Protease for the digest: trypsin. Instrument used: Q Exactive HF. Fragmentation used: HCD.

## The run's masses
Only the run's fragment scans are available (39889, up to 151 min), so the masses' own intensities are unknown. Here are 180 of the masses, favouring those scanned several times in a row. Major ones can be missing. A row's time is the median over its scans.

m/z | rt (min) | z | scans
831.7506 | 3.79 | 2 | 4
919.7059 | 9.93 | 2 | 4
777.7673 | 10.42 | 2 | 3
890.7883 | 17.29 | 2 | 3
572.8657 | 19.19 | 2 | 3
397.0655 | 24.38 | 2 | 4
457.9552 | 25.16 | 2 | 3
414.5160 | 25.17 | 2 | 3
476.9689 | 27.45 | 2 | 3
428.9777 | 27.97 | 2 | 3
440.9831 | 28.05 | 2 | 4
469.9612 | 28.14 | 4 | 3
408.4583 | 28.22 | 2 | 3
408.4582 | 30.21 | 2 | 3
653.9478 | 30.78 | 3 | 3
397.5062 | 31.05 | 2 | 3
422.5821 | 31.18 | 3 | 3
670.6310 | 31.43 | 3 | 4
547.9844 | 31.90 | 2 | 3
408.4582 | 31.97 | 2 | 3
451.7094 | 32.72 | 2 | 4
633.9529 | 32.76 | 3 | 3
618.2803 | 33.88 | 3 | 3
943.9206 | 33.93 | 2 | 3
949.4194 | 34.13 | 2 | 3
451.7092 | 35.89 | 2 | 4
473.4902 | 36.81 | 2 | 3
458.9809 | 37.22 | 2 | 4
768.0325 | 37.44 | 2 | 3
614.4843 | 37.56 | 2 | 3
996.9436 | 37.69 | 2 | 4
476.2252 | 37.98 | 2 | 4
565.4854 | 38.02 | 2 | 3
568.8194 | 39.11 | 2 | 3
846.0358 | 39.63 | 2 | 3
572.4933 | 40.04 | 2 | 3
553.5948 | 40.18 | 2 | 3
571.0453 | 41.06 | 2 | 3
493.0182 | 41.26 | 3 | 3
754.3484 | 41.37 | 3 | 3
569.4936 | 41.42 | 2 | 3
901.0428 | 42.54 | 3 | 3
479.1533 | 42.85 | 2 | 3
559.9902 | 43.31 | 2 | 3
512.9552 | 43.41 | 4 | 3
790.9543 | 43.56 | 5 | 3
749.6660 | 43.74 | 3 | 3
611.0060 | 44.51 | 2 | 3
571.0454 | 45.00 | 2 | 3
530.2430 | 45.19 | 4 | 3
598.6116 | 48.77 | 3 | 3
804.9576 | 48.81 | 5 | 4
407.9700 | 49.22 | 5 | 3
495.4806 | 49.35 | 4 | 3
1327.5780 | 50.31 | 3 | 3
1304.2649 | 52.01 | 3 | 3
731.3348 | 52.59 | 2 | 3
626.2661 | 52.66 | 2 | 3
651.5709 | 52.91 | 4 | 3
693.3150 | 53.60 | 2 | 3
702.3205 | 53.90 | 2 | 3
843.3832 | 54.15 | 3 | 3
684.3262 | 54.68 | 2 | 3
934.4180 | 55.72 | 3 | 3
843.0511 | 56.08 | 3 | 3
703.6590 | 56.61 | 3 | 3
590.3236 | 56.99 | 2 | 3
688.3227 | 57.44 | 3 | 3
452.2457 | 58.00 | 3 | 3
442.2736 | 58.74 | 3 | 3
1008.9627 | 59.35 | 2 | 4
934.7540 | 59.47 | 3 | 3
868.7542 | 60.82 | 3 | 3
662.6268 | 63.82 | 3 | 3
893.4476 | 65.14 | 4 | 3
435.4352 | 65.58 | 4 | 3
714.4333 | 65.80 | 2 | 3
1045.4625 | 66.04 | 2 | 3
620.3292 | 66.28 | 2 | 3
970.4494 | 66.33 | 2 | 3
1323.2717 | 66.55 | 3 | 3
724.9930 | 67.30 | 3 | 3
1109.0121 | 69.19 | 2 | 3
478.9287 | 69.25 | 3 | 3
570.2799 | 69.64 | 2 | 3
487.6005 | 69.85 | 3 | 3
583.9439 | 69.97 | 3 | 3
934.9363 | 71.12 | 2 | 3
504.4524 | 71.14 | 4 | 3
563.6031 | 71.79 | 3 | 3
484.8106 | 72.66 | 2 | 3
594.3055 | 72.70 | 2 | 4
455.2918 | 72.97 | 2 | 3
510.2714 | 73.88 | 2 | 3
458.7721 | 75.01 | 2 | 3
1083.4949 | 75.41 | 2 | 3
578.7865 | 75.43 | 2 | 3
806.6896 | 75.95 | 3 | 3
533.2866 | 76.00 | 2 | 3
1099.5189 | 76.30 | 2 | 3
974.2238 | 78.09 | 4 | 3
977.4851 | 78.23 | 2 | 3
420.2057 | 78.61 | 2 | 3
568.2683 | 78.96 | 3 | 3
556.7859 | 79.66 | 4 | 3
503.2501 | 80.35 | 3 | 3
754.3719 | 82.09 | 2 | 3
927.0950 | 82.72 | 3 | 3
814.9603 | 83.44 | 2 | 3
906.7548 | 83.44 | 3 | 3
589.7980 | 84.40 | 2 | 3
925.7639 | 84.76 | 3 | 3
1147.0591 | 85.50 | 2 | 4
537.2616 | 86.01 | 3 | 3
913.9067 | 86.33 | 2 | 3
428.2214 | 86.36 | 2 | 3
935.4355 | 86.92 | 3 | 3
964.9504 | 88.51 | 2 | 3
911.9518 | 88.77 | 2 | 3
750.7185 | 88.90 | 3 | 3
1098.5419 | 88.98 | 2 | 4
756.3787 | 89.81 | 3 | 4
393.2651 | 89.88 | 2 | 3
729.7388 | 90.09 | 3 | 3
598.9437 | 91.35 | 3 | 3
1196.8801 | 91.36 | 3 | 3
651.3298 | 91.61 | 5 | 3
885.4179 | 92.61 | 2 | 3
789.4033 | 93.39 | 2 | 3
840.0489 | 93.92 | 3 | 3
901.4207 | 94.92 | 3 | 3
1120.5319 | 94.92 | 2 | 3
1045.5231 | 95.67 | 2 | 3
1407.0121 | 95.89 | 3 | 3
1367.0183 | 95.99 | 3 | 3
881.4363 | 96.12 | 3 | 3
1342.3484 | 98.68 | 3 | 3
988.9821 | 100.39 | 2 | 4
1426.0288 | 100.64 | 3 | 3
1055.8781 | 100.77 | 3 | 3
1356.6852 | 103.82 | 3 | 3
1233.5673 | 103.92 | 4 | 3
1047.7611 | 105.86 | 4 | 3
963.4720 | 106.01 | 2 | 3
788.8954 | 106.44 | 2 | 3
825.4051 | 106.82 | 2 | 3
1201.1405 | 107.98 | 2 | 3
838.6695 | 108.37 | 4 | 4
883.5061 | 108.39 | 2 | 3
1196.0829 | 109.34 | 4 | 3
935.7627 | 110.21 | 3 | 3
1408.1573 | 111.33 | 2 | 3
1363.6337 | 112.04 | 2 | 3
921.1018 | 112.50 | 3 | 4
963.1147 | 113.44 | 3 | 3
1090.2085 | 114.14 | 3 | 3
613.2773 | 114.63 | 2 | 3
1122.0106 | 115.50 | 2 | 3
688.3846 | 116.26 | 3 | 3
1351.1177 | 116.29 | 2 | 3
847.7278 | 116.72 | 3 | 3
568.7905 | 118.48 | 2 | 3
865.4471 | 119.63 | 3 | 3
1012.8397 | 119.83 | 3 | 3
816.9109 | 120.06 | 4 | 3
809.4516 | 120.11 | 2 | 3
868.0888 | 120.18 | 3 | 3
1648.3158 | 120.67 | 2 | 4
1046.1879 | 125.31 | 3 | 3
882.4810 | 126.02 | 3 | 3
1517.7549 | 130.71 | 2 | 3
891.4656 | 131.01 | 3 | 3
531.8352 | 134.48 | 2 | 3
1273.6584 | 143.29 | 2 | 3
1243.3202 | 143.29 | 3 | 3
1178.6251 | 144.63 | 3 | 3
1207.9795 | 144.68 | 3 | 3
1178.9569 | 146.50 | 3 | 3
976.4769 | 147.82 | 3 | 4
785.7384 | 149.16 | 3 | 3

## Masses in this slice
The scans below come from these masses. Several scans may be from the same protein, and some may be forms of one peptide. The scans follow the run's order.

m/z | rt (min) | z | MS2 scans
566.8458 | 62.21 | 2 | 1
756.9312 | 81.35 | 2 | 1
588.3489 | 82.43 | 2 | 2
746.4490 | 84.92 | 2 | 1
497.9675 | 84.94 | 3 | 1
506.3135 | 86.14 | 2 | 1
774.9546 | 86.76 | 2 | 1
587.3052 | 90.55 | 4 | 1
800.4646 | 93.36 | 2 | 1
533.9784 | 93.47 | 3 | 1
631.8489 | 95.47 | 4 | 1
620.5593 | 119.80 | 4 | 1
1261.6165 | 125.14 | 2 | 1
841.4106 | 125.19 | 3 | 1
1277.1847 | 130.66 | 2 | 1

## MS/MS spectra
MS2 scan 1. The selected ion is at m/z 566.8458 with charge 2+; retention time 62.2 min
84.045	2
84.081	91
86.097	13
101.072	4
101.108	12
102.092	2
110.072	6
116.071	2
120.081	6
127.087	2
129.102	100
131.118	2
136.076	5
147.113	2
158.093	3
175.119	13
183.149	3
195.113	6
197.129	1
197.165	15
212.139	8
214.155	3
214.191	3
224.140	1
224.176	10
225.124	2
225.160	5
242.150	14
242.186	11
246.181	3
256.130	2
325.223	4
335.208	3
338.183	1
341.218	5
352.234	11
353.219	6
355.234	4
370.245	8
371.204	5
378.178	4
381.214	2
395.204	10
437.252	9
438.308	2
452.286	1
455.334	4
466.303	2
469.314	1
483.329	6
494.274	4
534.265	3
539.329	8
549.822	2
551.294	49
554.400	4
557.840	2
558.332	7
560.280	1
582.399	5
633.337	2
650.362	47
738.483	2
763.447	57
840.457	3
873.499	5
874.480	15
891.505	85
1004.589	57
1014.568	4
Peak identities: y1 +R = 175.119 | y2 +Y = 338.183 | y3 +G = 395.204 | y4 +V = 494.274 | y5 +G = 551.294 | y6 +V = 650.362 | y7 +L = 763.447 | y8 +Q = 891.505 | y9 +L = 1004.589 | b2 +KL = 242.186 | b3 +Q = 370.245 | b4 +L = 483.329 | b5 +V = 582.399 | b7 +GV = 738.483 | y1-17 = 158.093 | y3-17 = 378.178 | y5-17 = 534.265 | y6-17 = 633.337 | y8-17 = 874.480 | b2-18 = 224.176 | b2-17 = 225.160 | b3-18 = 352.234 | b3-17 = 353.219 | b4-17 = 466.303 | a1 = 101.108 | a2 = 214.191 | a4 = 455.334 | a5 = 554.400 | p-18^2 = 557.840 | p-17^2 = 558.332 | internal-LQ-28 = 214.155 | internal-LQ = 242.150 | internal-QLV = 341.218 | internal-LQL = 355.234 | imm(Q-17) = 84.045 | imm(K-17) = 84.081 | imm(L/I) = 86.097 | imm(Q) = 101.072 | imm(Y) = 136.076
Candidates:
#1 KLQLVGVGYR: very strong, 99%

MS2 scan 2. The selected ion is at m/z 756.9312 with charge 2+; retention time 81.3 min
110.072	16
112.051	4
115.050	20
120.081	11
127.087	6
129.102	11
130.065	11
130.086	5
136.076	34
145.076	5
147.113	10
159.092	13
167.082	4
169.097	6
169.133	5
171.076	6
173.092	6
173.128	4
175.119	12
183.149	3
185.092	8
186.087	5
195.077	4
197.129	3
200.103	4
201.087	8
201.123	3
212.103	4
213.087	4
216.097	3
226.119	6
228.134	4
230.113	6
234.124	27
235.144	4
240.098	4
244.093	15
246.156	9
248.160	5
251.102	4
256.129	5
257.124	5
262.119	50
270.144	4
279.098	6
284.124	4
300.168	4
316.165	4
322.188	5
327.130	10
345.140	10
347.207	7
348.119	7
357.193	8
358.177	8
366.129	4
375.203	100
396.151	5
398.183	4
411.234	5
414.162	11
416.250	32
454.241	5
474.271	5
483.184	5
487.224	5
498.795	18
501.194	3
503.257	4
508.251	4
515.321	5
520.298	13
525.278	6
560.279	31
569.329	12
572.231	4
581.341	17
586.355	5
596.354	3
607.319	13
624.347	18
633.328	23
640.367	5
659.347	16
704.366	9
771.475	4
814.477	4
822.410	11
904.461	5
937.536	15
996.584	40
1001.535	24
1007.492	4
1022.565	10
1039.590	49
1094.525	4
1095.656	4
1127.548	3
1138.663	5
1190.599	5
Peak identities: y1 +K = 147.113 | y2 +T = 248.160 | y4 +PA = 416.250 | y5 +V = 515.321 | y6 +A = 586.355 | y8 +GK(+43.01) = 814.477 | y10 +PQ = 1039.590 | y10^2 = 520.298 | y11 +V = 1138.663 | b2 +NF = 262.119 | b3 +L = 375.203 | b4 +V = 474.271 | y1-18 = 129.102 | y1-17 = 130.086 | y6-17 = 569.329 | y10-17 = 1022.565 | b3-18 = 357.193 | b3-17 = 358.177 | b12-18^2 = 624.347 | a2 = 234.124 | a3 = 347.207 | internal-PAT = 270.144 | internal-GK(+43.01)A = 300.168 | internal-PQGK(+43.01) = 454.241 | internal-PQGK(+43.01)A = 525.278 | imm(F) = 120.081
Candidates:
#1 NFLVPQGK(+43.01)AVPATK: strong, 90%

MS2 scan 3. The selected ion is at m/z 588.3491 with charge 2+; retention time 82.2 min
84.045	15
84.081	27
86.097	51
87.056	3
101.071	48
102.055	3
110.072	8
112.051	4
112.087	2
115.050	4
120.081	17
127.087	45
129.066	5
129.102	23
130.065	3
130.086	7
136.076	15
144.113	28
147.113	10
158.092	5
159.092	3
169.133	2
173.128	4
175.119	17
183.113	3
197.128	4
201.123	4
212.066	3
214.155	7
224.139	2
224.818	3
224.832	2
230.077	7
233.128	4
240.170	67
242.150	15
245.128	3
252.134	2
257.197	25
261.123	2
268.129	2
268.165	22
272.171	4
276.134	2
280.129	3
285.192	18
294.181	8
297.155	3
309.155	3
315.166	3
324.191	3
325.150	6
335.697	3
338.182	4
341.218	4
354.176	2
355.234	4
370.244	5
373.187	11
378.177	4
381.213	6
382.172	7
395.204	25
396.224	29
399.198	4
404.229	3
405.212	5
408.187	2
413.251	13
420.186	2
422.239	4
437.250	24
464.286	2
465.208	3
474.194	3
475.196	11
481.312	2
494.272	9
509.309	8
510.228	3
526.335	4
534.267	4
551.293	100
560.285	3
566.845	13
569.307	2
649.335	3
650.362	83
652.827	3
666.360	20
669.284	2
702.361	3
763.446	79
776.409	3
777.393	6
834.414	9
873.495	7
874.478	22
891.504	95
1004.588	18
Against scan 1, this peptide measures about 43.01 Da heavier. Recurring here: scan 1's y2, y3, y4, y5, y6, y7, y8 and y9. Moved by the same mass: scan 1's b2 to 285.192, b3 to 413.251, b4 to 526.335.
Peak identities: y1 +R = 175.119 | y2 +Y = 338.182 | y3 +G = 395.204 | y4 +V = 494.272 | y5 +G = 551.293 | y6 +V = 650.362 | y7 +L = 763.446 | y8 +Q = 891.504 | y9 +L = 1004.588 | b2 +K(+43.01)L = 285.192 | b3 +Q = 413.251 | b4 +L = 526.335 | y1-17 = 158.092 | y3-17 = 378.177 | y5-17 = 534.267 | y8-17 = 874.478 | b2-17 = 268.165 | b3-17 = 396.224 | b4-17 = 509.309 | a1 = 144.113 | a2 = 257.197 | internal-LQ-28 = 214.155 | internal-LQ = 242.150 | internal-QLV = 341.218 | internal-LQL = 355.234 | imm(Q-17) = 84.045 | imm(L/I) = 86.097 | imm(Q) = 101.071 | imm(R-17) = 112.087 | imm(Y) = 136.076
Candidates:
#1 K(+43.01)LQLVGVGYR: strong, 90%

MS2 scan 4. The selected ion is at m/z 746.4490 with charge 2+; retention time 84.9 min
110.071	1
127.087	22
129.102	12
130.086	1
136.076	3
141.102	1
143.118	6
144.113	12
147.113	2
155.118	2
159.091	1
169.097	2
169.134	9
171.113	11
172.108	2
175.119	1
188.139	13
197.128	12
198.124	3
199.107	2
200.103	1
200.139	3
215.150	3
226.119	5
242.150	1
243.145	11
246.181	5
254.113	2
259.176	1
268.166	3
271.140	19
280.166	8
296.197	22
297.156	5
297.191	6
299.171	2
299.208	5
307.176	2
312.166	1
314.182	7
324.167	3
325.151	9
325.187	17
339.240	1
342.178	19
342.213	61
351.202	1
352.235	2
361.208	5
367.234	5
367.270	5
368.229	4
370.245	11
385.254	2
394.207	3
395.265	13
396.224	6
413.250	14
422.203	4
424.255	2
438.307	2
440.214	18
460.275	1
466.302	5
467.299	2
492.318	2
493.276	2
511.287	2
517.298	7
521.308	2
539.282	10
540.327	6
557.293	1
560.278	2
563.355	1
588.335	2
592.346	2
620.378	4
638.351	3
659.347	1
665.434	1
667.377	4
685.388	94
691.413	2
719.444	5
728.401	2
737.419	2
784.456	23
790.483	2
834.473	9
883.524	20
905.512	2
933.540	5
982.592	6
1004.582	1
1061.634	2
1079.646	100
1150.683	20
Peak identities: y1 +K = 147.113 | y2 +V = 246.181 | y3 +D = 361.208 | y4 +V = 460.275 | y5 +G = 517.298 | y6 +A = 588.335 | y7 +P = 685.388 | y8 +V = 784.456 | y9 +V = 883.524 | y10 +V = 982.592 | y11 +P = 1079.646 | y11^2 = 540.327 | y12 +A = 1150.683 | b2 +VA = 171.113 | b3 +K(+43.01) = 342.213 | b4 +A = 413.250 | y1-18 = 129.102 | y1-17 = 130.086 | y7-18 = 667.377 | y11-18 = 1061.634 | b3-17 = 325.187 | b4-17 = 396.224 | b5-17 = 493.276 | b6-17 = 592.346 | b7-17 = 691.413 | b8-17 = 790.483 | a2 = 143.118 | a4 = 385.254 | internal-AP-28 = 141.102 | internal-AP = 169.097 | internal-PV-28 = 169.134 | internal-PV = 197.128 | internal-AK(+43.01)-28 = 215.150 | internal-PAG = 226.119 | internal-AK(+43.01) = 243.145 | internal-APV = 268.166 | internal-PVV = 296.197 | internal-AK(+43.01)A = 314.182 | internal-APVV = 367.234 | internal-PVVV = 395.265 | internal-PAGVD = 440.214 | internal-PVVVP = 492.318 | internal-PAGVDV = 539.282 | internal-PVVVPA = 563.355
Candidates:
#1 VAK(+43.01)APVVVPAGVDVK: strong, 90%

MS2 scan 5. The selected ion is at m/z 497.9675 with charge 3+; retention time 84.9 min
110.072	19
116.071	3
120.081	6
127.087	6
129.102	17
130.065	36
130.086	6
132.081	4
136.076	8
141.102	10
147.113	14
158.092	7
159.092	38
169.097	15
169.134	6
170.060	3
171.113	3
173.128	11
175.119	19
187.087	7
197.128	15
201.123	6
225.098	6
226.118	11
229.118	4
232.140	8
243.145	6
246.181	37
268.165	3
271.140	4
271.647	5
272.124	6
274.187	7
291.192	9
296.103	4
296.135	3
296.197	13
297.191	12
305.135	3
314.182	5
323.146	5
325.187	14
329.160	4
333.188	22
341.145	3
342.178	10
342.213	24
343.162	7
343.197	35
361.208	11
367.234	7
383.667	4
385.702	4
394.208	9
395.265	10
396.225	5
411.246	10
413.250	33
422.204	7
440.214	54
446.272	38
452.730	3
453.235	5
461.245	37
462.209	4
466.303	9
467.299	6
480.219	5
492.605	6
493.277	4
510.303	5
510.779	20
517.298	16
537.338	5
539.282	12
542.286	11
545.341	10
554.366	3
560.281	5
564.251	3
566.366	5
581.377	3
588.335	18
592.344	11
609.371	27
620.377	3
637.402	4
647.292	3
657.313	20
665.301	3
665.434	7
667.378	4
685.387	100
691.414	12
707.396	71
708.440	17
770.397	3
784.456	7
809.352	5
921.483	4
The same neutral mass as scan 4, in a different charge state and at about the same time. Shared peaks include scan 4's b4, y1, y2, y3, y5, y6, y7 and y8.
Peak identities: y1 +K = 147.113 | y2 +V = 246.181 | y3 +D = 361.208 | y5 +GV = 517.298 | y6 +A = 588.335 | y7 +P = 685.387 | y7^2 = 343.197 | y8 +V = 784.456 | b2 +VA = 171.113 | b3 +K(+43.01) = 342.213 | b4 +A = 413.250 | b5 +P = 510.303 | b6 +V = 609.371 | b7 +V = 708.440 | y1-18 = 129.102 | y1-17 = 130.086 | y7-18 = 667.378 | b3-17 = 325.187 | b4-17 = 396.225 | b5-17 = 493.277 | b6-17 = 592.344 | b7-17 = 691.414 | a6 = 581.377 | internal-PAG = 226.118 | internal-APV = 268.165 | internal-GVD = 272.124 | internal-PVV = 296.197 | internal-AK(+43.01)A = 314.182 | internal-AGVD = 343.162 | internal-APVV = 367.234 | internal-PVVV = 395.265 | internal-PAGVD = 440.214 | internal-PAGVDV = 539.282
Candidates:
#1 VAK(+43.01)APVVVPAGVDVK: moderate, 80%
#2 (+43.01)-VAKAPVVVPAGVDVK: very weak, 10%
The doubt is over which residue is modified.

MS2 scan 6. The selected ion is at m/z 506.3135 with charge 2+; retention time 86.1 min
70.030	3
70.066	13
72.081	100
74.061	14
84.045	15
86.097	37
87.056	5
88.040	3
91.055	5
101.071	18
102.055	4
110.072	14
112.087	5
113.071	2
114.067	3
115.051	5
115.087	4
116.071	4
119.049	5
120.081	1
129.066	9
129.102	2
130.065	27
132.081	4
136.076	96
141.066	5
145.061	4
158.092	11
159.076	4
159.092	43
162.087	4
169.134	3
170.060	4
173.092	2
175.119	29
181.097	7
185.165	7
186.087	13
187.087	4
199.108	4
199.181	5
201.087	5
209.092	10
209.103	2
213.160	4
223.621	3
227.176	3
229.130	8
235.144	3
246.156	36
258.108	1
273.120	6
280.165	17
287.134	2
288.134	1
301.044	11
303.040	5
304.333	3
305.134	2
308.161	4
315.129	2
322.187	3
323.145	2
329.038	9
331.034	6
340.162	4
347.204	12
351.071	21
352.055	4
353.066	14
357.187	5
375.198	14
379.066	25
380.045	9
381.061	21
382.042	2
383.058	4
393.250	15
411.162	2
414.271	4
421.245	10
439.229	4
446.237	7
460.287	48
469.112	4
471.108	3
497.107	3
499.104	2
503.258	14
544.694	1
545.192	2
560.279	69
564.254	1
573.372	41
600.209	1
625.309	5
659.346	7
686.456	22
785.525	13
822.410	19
Peak identities: y1 +R = 175.119 | y2 +A = 246.156 | y3 +T = 347.204 | y4 +L = 460.287 | y5 +I = 573.372 | y6 +L = 686.456 | y7 +V = 785.525 | y1-17 = 158.092 | y2-17 = 229.130 | b2-18 = 209.092 | b3-18 = 308.161 | b4-18 = 421.245 | a1 = 102.055 | a2 = 199.108 | imm(P) = 70.066 | imm(V) = 72.081 | imm(T) = 74.061 | imm(E-18) = 84.045 | imm(L/I) = 86.097 | imm(R-17) = 112.087
Candidates:
#1 EPVLILTAR: very strong, 99%

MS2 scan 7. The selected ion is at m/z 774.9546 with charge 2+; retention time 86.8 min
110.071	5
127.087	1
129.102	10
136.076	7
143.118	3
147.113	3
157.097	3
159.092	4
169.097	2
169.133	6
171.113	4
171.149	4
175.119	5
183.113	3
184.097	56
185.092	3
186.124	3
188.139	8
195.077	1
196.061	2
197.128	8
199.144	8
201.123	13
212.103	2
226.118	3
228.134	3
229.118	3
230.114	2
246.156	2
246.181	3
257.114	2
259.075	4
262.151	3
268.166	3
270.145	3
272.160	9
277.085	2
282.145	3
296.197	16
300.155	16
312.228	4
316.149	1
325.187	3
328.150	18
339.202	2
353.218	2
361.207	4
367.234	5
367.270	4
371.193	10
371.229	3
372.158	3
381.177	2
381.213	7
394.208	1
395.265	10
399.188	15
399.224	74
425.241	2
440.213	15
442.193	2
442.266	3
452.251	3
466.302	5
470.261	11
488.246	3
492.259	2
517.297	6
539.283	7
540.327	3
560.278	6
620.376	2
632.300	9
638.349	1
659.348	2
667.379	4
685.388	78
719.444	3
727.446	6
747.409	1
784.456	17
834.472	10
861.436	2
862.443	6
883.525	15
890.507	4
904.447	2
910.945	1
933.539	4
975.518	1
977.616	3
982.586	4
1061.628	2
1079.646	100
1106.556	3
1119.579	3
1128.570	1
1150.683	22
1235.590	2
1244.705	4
Against scan 4, this peptide measures about 57.01 Da heavier. Recurring here: scan 4's y5, y7, y8, y9, y10, y11, y11^2 and y12. Moved by the same mass: that scan's b3 to 399.224, b4 to 470.261.
Peak identities: y1 +K = 147.113 | y2 +V = 246.181 | y3 +D = 361.207 | y5 +GV = 517.297 | y7 +PA = 685.388 | y8 +V = 784.456 | y9 +V = 883.525 | y9^2 = 442.266 | y10 +V = 982.586 | y11 +P = 1079.646 | y11^2 = 540.327 | y12 +A = 1150.683 | b2 +VA = 171.113 | b3 +K(+100.02) = 399.224 | b4 +A = 470.261 | y1-18 = 129.102 | y7-18 = 667.379 | y11-18 = 1061.628 | b3-18 = 381.213 | b4-18 = 452.251 | a2 = 143.118 | a3 = 371.229 | internal-GV = 157.097 | internal-AP = 169.097 | internal-PV-28 = 169.133 | internal-VV-28 = 171.149 | internal-PV = 197.128 | internal-VV = 199.144 | internal-PAG = 226.118 | internal-AGV = 228.134 | internal-APV = 268.166 | internal-AK(+100.02)-28 = 272.160 | internal-PVV = 296.197 | internal-AK(+100.02) = 300.155 | internal-VPAG = 325.187 | internal-APVV = 367.234 | internal-AK(+100.02)A = 371.193 | internal-PVVV = 395.265 | internal-PAGVD = 440.213 | internal-PAGVDV = 539.283
Candidates:
#1 VAK(+100.02)APVVVPAGVDVK: strong, 90%

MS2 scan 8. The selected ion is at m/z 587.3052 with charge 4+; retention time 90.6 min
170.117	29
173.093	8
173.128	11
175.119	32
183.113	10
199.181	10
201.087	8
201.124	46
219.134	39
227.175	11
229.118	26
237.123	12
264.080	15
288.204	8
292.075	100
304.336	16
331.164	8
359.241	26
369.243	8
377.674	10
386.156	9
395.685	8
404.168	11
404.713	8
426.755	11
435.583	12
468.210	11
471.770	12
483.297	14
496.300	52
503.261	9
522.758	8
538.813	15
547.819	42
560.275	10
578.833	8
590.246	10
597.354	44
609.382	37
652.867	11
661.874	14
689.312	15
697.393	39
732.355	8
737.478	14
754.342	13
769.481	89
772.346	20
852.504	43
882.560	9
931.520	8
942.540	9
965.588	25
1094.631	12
Peak identities: y1 +R = 175.119 | y2 +L = 288.204 | y3 +A = 359.241 | y4 +H = 496.300 | y5 +L = 609.382 | y6 +K = 737.478 | y6^2 = 369.243 | y7 +D = 852.504 | y7^2 = 426.755 | y8 +I = 965.588 | y8^2 = 483.297 | y9 +E = 1094.631 | y9^2 = 547.819 | y10^2 +V = 597.354 | y11^2 +E = 661.874 | y12^2 +A = 697.393 | b3 +EHH = 404.168 | b4 +W = 590.246 | b5 +V = 689.312 | b6^2 +T = 395.685 | y9-18^2 = 538.813 | y11-18^2 = 652.867 | b3-18 = 386.156 | b6-18 = 772.346 | b7-18^2 = 468.210 | internal-AE-28 = 173.093 | internal-VT-28 = 173.128 | internal-VT-18 = 183.113 | internal-AE = 201.087 | internal-VT = 201.124 | internal-EV = 229.118 | internal-HHWV = 560.275
Candidates:
#1 EHHWVTYAEVEIDKLHALR: very strong, 99%

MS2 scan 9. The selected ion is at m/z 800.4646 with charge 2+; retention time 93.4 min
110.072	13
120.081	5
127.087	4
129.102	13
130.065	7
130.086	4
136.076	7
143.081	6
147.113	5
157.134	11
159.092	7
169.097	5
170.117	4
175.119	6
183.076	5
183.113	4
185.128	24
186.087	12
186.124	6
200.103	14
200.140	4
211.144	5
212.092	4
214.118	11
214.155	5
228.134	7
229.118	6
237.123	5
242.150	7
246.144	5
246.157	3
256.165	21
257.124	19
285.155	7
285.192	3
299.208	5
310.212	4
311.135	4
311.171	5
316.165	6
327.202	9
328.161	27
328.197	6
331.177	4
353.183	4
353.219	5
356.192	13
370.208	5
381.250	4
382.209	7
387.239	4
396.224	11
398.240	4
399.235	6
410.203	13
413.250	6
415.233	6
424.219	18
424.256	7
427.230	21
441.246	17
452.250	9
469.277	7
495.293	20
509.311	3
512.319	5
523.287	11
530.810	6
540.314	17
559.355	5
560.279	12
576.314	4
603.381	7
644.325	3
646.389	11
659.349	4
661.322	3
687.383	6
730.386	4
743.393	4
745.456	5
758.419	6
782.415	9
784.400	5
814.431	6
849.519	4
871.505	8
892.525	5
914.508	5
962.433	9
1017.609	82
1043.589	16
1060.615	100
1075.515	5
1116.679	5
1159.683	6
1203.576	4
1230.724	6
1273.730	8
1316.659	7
Peak identities: y1 +K = 147.113 | y5 = 559.355 | y6 +S = 646.389 | y7 +V = 745.456 | y8 +F = 892.525 | y10 +PA = 1060.615 | y10^2 = 530.810 | y11 +V = 1159.683 | y12 +N = 1273.730 | b2 +IA = 185.128 | b3 +A = 256.165 | b4 +A = 327.202 | b5 +N = 441.246 | b6 +V = 540.314 | y1-18 = 129.102 | y1-17 = 130.086 | y10-17 = 1043.589 | b5-17 = 424.219 | b6-17 = 523.287 | a2 = 157.134 | a4 = 299.208 | a5 = 413.250 | a6 = 512.319 | internal-AAA = 214.118 | internal-AAN = 257.124 | internal-ANV = 285.155 | internal-NVP = 311.171 | internal-PAF = 316.165 | internal-AAAN = 328.161 | internal-AANV = 356.192 | internal-ANVP = 382.209 | internal-VPAF = 415.233 | imm(F) = 120.081
Candidates:
#1 IAAANVPAFVSGK(+43.01)ALK: strong, 85%

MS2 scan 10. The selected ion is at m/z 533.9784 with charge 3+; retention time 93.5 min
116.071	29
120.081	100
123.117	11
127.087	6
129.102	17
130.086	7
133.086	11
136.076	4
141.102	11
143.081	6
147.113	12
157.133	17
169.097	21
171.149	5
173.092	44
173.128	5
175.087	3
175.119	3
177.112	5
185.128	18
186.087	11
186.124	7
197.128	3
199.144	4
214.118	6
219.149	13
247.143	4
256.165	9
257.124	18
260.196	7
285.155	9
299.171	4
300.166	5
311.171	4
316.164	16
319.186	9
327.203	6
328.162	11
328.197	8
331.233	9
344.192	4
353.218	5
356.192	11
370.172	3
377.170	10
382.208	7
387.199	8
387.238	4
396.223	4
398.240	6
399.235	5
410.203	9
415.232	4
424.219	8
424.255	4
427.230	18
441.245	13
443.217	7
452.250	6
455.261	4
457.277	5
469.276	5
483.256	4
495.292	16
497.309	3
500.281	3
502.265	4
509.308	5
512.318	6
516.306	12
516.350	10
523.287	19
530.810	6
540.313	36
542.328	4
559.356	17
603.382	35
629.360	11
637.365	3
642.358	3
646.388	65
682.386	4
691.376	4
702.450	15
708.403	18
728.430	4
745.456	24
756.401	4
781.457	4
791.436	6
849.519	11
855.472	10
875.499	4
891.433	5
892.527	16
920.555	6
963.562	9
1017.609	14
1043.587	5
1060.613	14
The same neutral mass as scan 9, at another charge and at about the same time. Recurring here: scan 9's b6, y1, y5, y6, y7, y8, y10 and y10^2.
Peak identities: y1 +K = 147.113 | y2 +L = 260.196 | y3 +A = 331.233 | y5 +GK(+43.01) = 559.356 | y6 +S = 646.388 | y7 +V = 745.456 | y8 +F = 892.527 | y9 +A = 963.562 | y10 +P = 1060.613 | y10^2 = 530.810 | b2 +IA = 185.128 | b3 +A = 256.165 | b4 +A = 327.203 | b5 +N = 441.245 | b6 +V = 540.313 | b7 +P = 637.365 | b8 +A = 708.403 | b9 +F = 855.472 | y1-18 = 129.102 | y1-17 = 130.086 | y5-17 = 542.328 | y6-17 = 629.360 | y7-17 = 728.430 | y8-17 = 875.499 | y10-17 = 1043.587 | b5-17 = 424.219 | b6-17 = 523.287 | b8-17 = 691.376 | a2 = 157.133 | a6 = 512.318 | internal-PA-28 = 141.102 | internal-AA = 143.081 | internal-PA = 169.097 | internal-AN = 186.087 | internal-NV-28 = 186.124 | internal-VP = 197.128 | internal-NV = 214.118 | internal-FV-28 = 219.149 | internal-FV = 247.143 | internal-AAN = 257.124 | internal-ANV = 285.155 | internal-GK(+43.01)A = 300.166 | internal-NVP = 311.171 | internal-PAF = 316.164 | internal-AAAN = 328.162 | internal-AANV = 356.192 | internal-ANVP = 382.208 | internal-SGK(+43.01)A = 387.199 | internal-VPAF = 415.232 | internal-PAFVS = 502.265 | imm(F) = 120.081
Candidates:
#1 IAAANVPAFVSGK(+43.01)ALK: strong, 90%

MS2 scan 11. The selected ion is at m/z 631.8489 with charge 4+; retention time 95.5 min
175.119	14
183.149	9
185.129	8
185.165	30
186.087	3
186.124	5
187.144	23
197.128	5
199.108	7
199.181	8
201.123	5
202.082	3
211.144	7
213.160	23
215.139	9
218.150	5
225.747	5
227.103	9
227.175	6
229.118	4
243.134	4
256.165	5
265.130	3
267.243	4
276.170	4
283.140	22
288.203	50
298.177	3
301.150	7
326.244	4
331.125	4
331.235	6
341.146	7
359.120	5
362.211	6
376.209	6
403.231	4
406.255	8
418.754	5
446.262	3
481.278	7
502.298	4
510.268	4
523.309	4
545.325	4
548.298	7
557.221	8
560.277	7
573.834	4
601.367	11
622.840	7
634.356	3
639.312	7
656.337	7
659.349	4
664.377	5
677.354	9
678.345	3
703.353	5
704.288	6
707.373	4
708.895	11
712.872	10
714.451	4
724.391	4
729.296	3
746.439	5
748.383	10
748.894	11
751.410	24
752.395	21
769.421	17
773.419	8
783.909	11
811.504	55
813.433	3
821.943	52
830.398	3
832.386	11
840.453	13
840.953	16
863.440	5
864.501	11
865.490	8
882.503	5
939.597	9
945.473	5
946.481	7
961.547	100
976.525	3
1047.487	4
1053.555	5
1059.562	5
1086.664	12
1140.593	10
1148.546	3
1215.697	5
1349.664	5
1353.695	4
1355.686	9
Peak identities: y1 +R = 175.119 | y2 +L = 288.203 | y3 +D = 403.231 | y4 +V = 502.298 | y5 +V = 601.367 | y6 +I = 714.451 | y7 +P = 811.504 | y7^2 = 406.255 | y8 +K = 939.597 | y9 +F = 1086.664 | y12^2 +NSE = 708.895 | y13^2 +E = 773.419 | y14^2 +P = 821.943 | y14^3 = 548.298 | b2 +QG = 186.087 | b6 = 656.337 | b7 +L = 769.421 | b8 +L = 882.503 | y14-17^2 = 813.433 | b5-17 = 510.268 | b6-17 = 639.312 | b7-18 = 751.410 | b7-17 = 752.395 | b7-18^2 = 376.209 | b8-18 = 864.501 | b9-18 = 961.547 | b9-18^2 = 481.278 | internal-LP-28 = 183.149 | internal-IV-28 = 185.165 | internal-PE-28 = 199.108 | internal-LL-28 = 199.181 | internal-VE-28 = 201.123 | internal-NS = 202.082 | internal-LP = 211.144 | internal-IV = 213.160 | internal-EL-28 = 215.139 | internal-PE = 227.103 | internal-LL = 227.175 | internal-VE = 229.118 | internal-EL = 243.134 | internal-FK = 276.170 | internal-ENS = 331.125 | internal-PEN = 341.146 | internal-PENSE = 557.221 | internal-PENSEF = 704.288
Candidates:
#1 QGNKVELLPENSEFKPIVVDLR: very strong, 99%

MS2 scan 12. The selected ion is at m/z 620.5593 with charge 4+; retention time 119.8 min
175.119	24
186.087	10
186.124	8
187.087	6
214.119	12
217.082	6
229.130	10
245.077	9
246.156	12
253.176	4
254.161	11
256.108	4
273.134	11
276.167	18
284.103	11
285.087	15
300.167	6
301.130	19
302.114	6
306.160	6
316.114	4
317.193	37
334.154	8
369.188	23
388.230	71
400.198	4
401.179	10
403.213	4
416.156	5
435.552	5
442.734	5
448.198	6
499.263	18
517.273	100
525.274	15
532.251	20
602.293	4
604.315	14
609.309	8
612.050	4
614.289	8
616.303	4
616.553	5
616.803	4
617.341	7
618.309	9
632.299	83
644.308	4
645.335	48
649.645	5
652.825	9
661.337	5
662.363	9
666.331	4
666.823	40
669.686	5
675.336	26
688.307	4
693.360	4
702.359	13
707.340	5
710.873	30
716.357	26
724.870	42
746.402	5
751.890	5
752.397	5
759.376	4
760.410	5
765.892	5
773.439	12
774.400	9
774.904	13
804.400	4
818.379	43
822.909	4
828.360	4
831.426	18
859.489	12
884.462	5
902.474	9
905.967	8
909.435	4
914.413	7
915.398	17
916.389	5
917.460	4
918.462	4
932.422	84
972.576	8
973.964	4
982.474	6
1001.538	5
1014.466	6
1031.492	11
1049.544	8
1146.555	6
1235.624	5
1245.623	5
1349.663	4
Peak identities: y1 +R = 175.119 | y2 +A = 246.156 | y3 +A = 317.193 | y4 +A = 388.230 | y5 +E = 517.273 | y6 +D = 632.299 | y7 +W = 818.379 | y8 +N = 932.422 | y9 +V = 1031.492 | b2 +RP = 254.161 | b3 +D = 369.188 | b4 +Y = 532.251 | b5 +I = 645.335 | b7 +KE = 902.474 | b8 +F = 1049.544 | b8^2 = 525.274 | b9 +W = 1235.624 | b9^2 = 618.309 | b10 +N = 1349.663 | b10^2 = 675.336 | b11^2 +V = 724.870 | b12^2 +V = 774.400 | b13^2 +N = 831.426 | y2-17 = 229.130 | y3-17 = 300.167 | y5-18 = 499.263 | y6-18 = 614.289 | y7-17^2 = 401.179 | y8-18 = 914.413 | y8-17 = 915.398 | y9-17 = 1014.466 | y15-17^2 = 909.435 | b7-18 = 884.462 | b7-18^2 = 442.734 | b9-18^2 = 609.309 | b10-18^2 = 666.331 | b10-17^2 = 666.823 | b11-17^2 = 716.357 | b12-17^2 = 765.892 | b13-17^2 = 822.909 | a5 = 617.341 | p-17^4 = 616.303 | internal-NV-28 = 186.124 | internal-NV = 214.119 | internal-DE-28 = 217.082 | internal-DE = 245.077 | internal-WN-28 = 273.134 | internal-WN = 301.130 | internal-WD = 302.114 | internal-FW-28 = 306.160 | internal-DEA = 316.114 | internal-FW = 334.154 | internal-WNV = 400.198 | internal-NWD = 416.156 | internal-FWN = 448.198 | p-17^4 13C = 616.553 | p-17^4 13C2 = 616.803 | b12^2 13C = 774.904
Candidates:
#1 RPDYIKEFWNVVNWDEAAAR: very strong, 99%

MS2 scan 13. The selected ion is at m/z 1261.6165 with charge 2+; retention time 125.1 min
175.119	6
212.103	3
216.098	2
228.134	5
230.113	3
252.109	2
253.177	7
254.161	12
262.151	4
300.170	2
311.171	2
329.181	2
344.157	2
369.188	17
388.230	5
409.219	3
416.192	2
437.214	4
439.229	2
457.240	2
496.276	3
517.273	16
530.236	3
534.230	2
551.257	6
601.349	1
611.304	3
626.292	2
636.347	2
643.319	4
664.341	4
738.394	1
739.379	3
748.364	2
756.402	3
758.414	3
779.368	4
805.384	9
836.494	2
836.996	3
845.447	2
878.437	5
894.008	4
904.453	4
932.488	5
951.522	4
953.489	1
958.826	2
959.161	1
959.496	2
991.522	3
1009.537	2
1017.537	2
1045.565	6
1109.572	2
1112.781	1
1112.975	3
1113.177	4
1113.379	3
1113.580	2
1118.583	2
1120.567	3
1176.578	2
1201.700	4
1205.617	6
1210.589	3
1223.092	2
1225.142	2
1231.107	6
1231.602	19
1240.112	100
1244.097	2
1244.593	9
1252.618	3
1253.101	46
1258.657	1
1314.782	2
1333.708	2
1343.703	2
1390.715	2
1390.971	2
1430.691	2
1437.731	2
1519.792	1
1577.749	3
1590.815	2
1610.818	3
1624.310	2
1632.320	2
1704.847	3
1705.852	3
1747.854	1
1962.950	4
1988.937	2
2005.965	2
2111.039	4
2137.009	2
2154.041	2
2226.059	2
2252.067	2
Compared with scan 12, the neutral mass is about 43.01 Da heavier. The peaks in common include scan 12's b2, b3, y1, y4 and y5.
Peak identities: y1 +R = 175.119 | y4 +AAA = 388.230 | y5 +E = 517.273 | y11 = 1244.593 | y12 +W = 1430.691 | y13 +F = 1577.749 | y17 = 2154.041 | b2 +RP = 254.161 | b3 +D = 369.188 | b12 = 1590.815 | b13 +N = 1704.847 | b15 +WD = 2005.965 | y3-17 = 300.170 | y17-17 = 2137.009 | b15-17 = 1988.937 | p-18^2 = 1252.618 | p-17^2 = 1253.101 | b13 13C = 1705.852
Candidates:
#1 RPDYIK(+43.01)EFWNVVNWDEAAAR: moderate, 75%

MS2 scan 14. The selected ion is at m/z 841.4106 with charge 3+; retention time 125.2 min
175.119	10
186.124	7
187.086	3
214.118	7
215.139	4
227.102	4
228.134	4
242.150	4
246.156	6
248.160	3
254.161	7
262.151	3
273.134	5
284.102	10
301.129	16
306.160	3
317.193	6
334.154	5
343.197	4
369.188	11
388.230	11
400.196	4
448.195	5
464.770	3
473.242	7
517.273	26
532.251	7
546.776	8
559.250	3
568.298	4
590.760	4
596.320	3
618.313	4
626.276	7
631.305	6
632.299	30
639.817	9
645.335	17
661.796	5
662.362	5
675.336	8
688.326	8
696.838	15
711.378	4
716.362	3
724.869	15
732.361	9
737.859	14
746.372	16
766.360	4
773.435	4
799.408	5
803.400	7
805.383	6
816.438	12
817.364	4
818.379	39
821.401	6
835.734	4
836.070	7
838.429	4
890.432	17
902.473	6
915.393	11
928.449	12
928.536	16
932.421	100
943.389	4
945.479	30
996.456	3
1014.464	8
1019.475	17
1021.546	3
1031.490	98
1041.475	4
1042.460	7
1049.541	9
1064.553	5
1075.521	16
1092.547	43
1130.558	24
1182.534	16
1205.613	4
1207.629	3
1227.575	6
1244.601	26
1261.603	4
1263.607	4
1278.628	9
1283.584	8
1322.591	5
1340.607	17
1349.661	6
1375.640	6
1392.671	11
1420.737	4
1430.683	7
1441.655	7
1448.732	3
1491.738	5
Relative to scan 12, the neutral mass is about 43.00 Da heavier. Recurring here: scan 12's y2, y3, y4, y5, y6, y7, y8 and y9. Moved by the same mass, divided by the ion's charge: scan 12's b7 to 945.479, b8 to 1092.547, b8^2 to 546.776, b9 to 1278.628, b9^2 to 639.817.
Peak identities: y1 +R = 175.119 | y2 +A = 246.156 | y3 +A = 317.193 | y4 +A = 388.230 | y5 +E = 517.273 | y6 +D = 632.299 | y7 +W = 818.379 | y8 +N = 932.421 | y9 +V = 1031.490 | y10 +V = 1130.558 | y11 +N = 1244.601 | y12 +W = 1430.683 | b2 +RP = 254.161 | b3 +D = 369.188 | b4 +Y = 532.251 | b5 +I = 645.335 | b6 +K(+43.01) = 816.438 | b7 +E = 945.479 | b7^2 = 473.242 | b8 +F = 1092.547 | b8^2 = 546.776 | b9 +W = 1278.628 | b9^2 = 639.817 | b10 +N = 1392.671 | b10^2 = 696.838 | b11 +V = 1491.738 | b11^2 = 746.372 | y8-17 = 915.393 | y9-17 = 1014.464 | y11-17 = 1227.575 | b6-17 = 799.408 | b7-17 = 928.449 | b8-17 = 1075.521 | b9-17 = 1261.603 | b9-17^2 = 631.305 | b10-17 = 1375.640 | b10-17^2 = 688.326 | b11-17^2 = 737.859 | a8 = 1064.553 | p-17^3 = 835.734 | internal-NV-28 = 186.124 | internal-NV = 214.118 | internal-WN-28 = 273.134 | internal-WN = 301.129 | internal-FW-28 = 306.160 | internal-FW = 334.154 | internal-WNV = 400.196 | internal-FWN = 448.195 | p-17^3 13C = 836.070
Candidates:
#1 RPDYIK(+43.01)EFWNVVNWDEAAAR: strong, 90%

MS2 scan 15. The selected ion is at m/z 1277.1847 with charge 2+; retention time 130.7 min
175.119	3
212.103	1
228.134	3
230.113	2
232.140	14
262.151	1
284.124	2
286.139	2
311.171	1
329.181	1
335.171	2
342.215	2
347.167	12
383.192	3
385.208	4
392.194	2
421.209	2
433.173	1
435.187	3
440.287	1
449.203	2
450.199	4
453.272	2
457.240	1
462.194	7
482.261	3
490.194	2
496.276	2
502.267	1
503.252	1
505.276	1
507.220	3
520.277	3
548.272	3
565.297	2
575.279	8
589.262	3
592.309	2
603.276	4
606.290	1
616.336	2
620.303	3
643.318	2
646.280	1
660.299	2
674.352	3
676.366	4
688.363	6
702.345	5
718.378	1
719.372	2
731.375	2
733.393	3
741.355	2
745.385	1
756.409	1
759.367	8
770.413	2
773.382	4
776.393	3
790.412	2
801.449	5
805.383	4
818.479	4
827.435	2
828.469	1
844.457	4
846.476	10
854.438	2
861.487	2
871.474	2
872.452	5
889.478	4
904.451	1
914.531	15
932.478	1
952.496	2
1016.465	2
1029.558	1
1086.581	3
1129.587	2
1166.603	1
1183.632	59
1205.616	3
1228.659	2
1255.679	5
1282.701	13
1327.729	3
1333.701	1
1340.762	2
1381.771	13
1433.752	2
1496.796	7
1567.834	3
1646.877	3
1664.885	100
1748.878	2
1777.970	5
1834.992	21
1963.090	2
Peak identities: y1 +R = 175.119 | y2 +G = 232.140 | y3 +D = 347.167 | y4 +D = 462.194 | y5 +L = 575.279 | y6 +L = 688.363 | y7 +L = 801.449 | y8 +I = 914.531 | y9 +D = 1029.558 | y10 +G = 1086.581 | y11 +P = 1183.632 | y12 +V = 1282.701 | y13 +V = 1381.771 | y14 +D = 1496.796 | y15 +A = 1567.834 | y16 +P = 1664.885 | y17 +L = 1777.970 | y18 +G = 1834.992 | b4 = 385.208 | b5 +Y = 548.272 | b6 +K(+43.01) = 719.372 | b7 +G = 776.393 | b8 +L = 889.478 | y11-17 = 1166.603 | y16-18 = 1646.877 | b6-17 = 702.345 | b7-17 = 759.367 | b8-18 = 871.474 | b8-17 = 872.452 | a5 = 520.277 | a8 = 861.487 | internal-PAD = 284.124 | internal-GID = 286.139 | internal-YK(+43.01) = 335.171 | internal-K(+43.01)GL = 342.215 | internal-PADV = 383.192 | internal-YK(+43.01)G = 392.194 | internal-GIDY = 449.203 | internal-DYK(+43.01) = 450.199 | internal-PADVV = 482.261 | internal-PGDIL = 496.276 | internal-YK(+43.01)GL = 505.276 | internal-DYK(+43.01)G = 507.220
Candidates:
#1 VGIDYK(+43.01)GLPADVVPGDILLLDDGR: strong, 90%

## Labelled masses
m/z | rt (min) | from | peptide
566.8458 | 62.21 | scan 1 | KLQLVGVGYR
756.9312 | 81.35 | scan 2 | NFLVPQGK(+43.01)AVPATK
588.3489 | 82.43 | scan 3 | K(+43.01)LQLVGVGYR
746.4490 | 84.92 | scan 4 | VAK(+43.01)APVVVPAGVDVK
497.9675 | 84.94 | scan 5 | VAK(+43.01)APVVVPAGVDVK (site uncertain)
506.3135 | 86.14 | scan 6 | EPVLILTAR
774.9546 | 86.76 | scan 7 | VAK(+100.02)APVVVPAGVDVK
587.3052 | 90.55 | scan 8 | EHHWVTYAEVEIDKLHALR
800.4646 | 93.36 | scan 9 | IAAANVPAFVSGK(+43.01)ALK
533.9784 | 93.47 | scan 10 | IAAANVPAFVSGK(+43.01)ALK
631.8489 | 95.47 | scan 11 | QGNKVELLPENSEFKPIVVDLR
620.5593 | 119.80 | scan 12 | RPDYIKEFWNVVNWDEAAAR
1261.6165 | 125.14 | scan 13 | RPDYIK(+43.01)EFWNVVNWDEAAAR (uncertain)
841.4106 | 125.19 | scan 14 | RPDYIK(+43.01)EFWNVVNWDEAAAR
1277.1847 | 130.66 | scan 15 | VGIDYK(+43.01)GLPADVVPGDILLLDDGR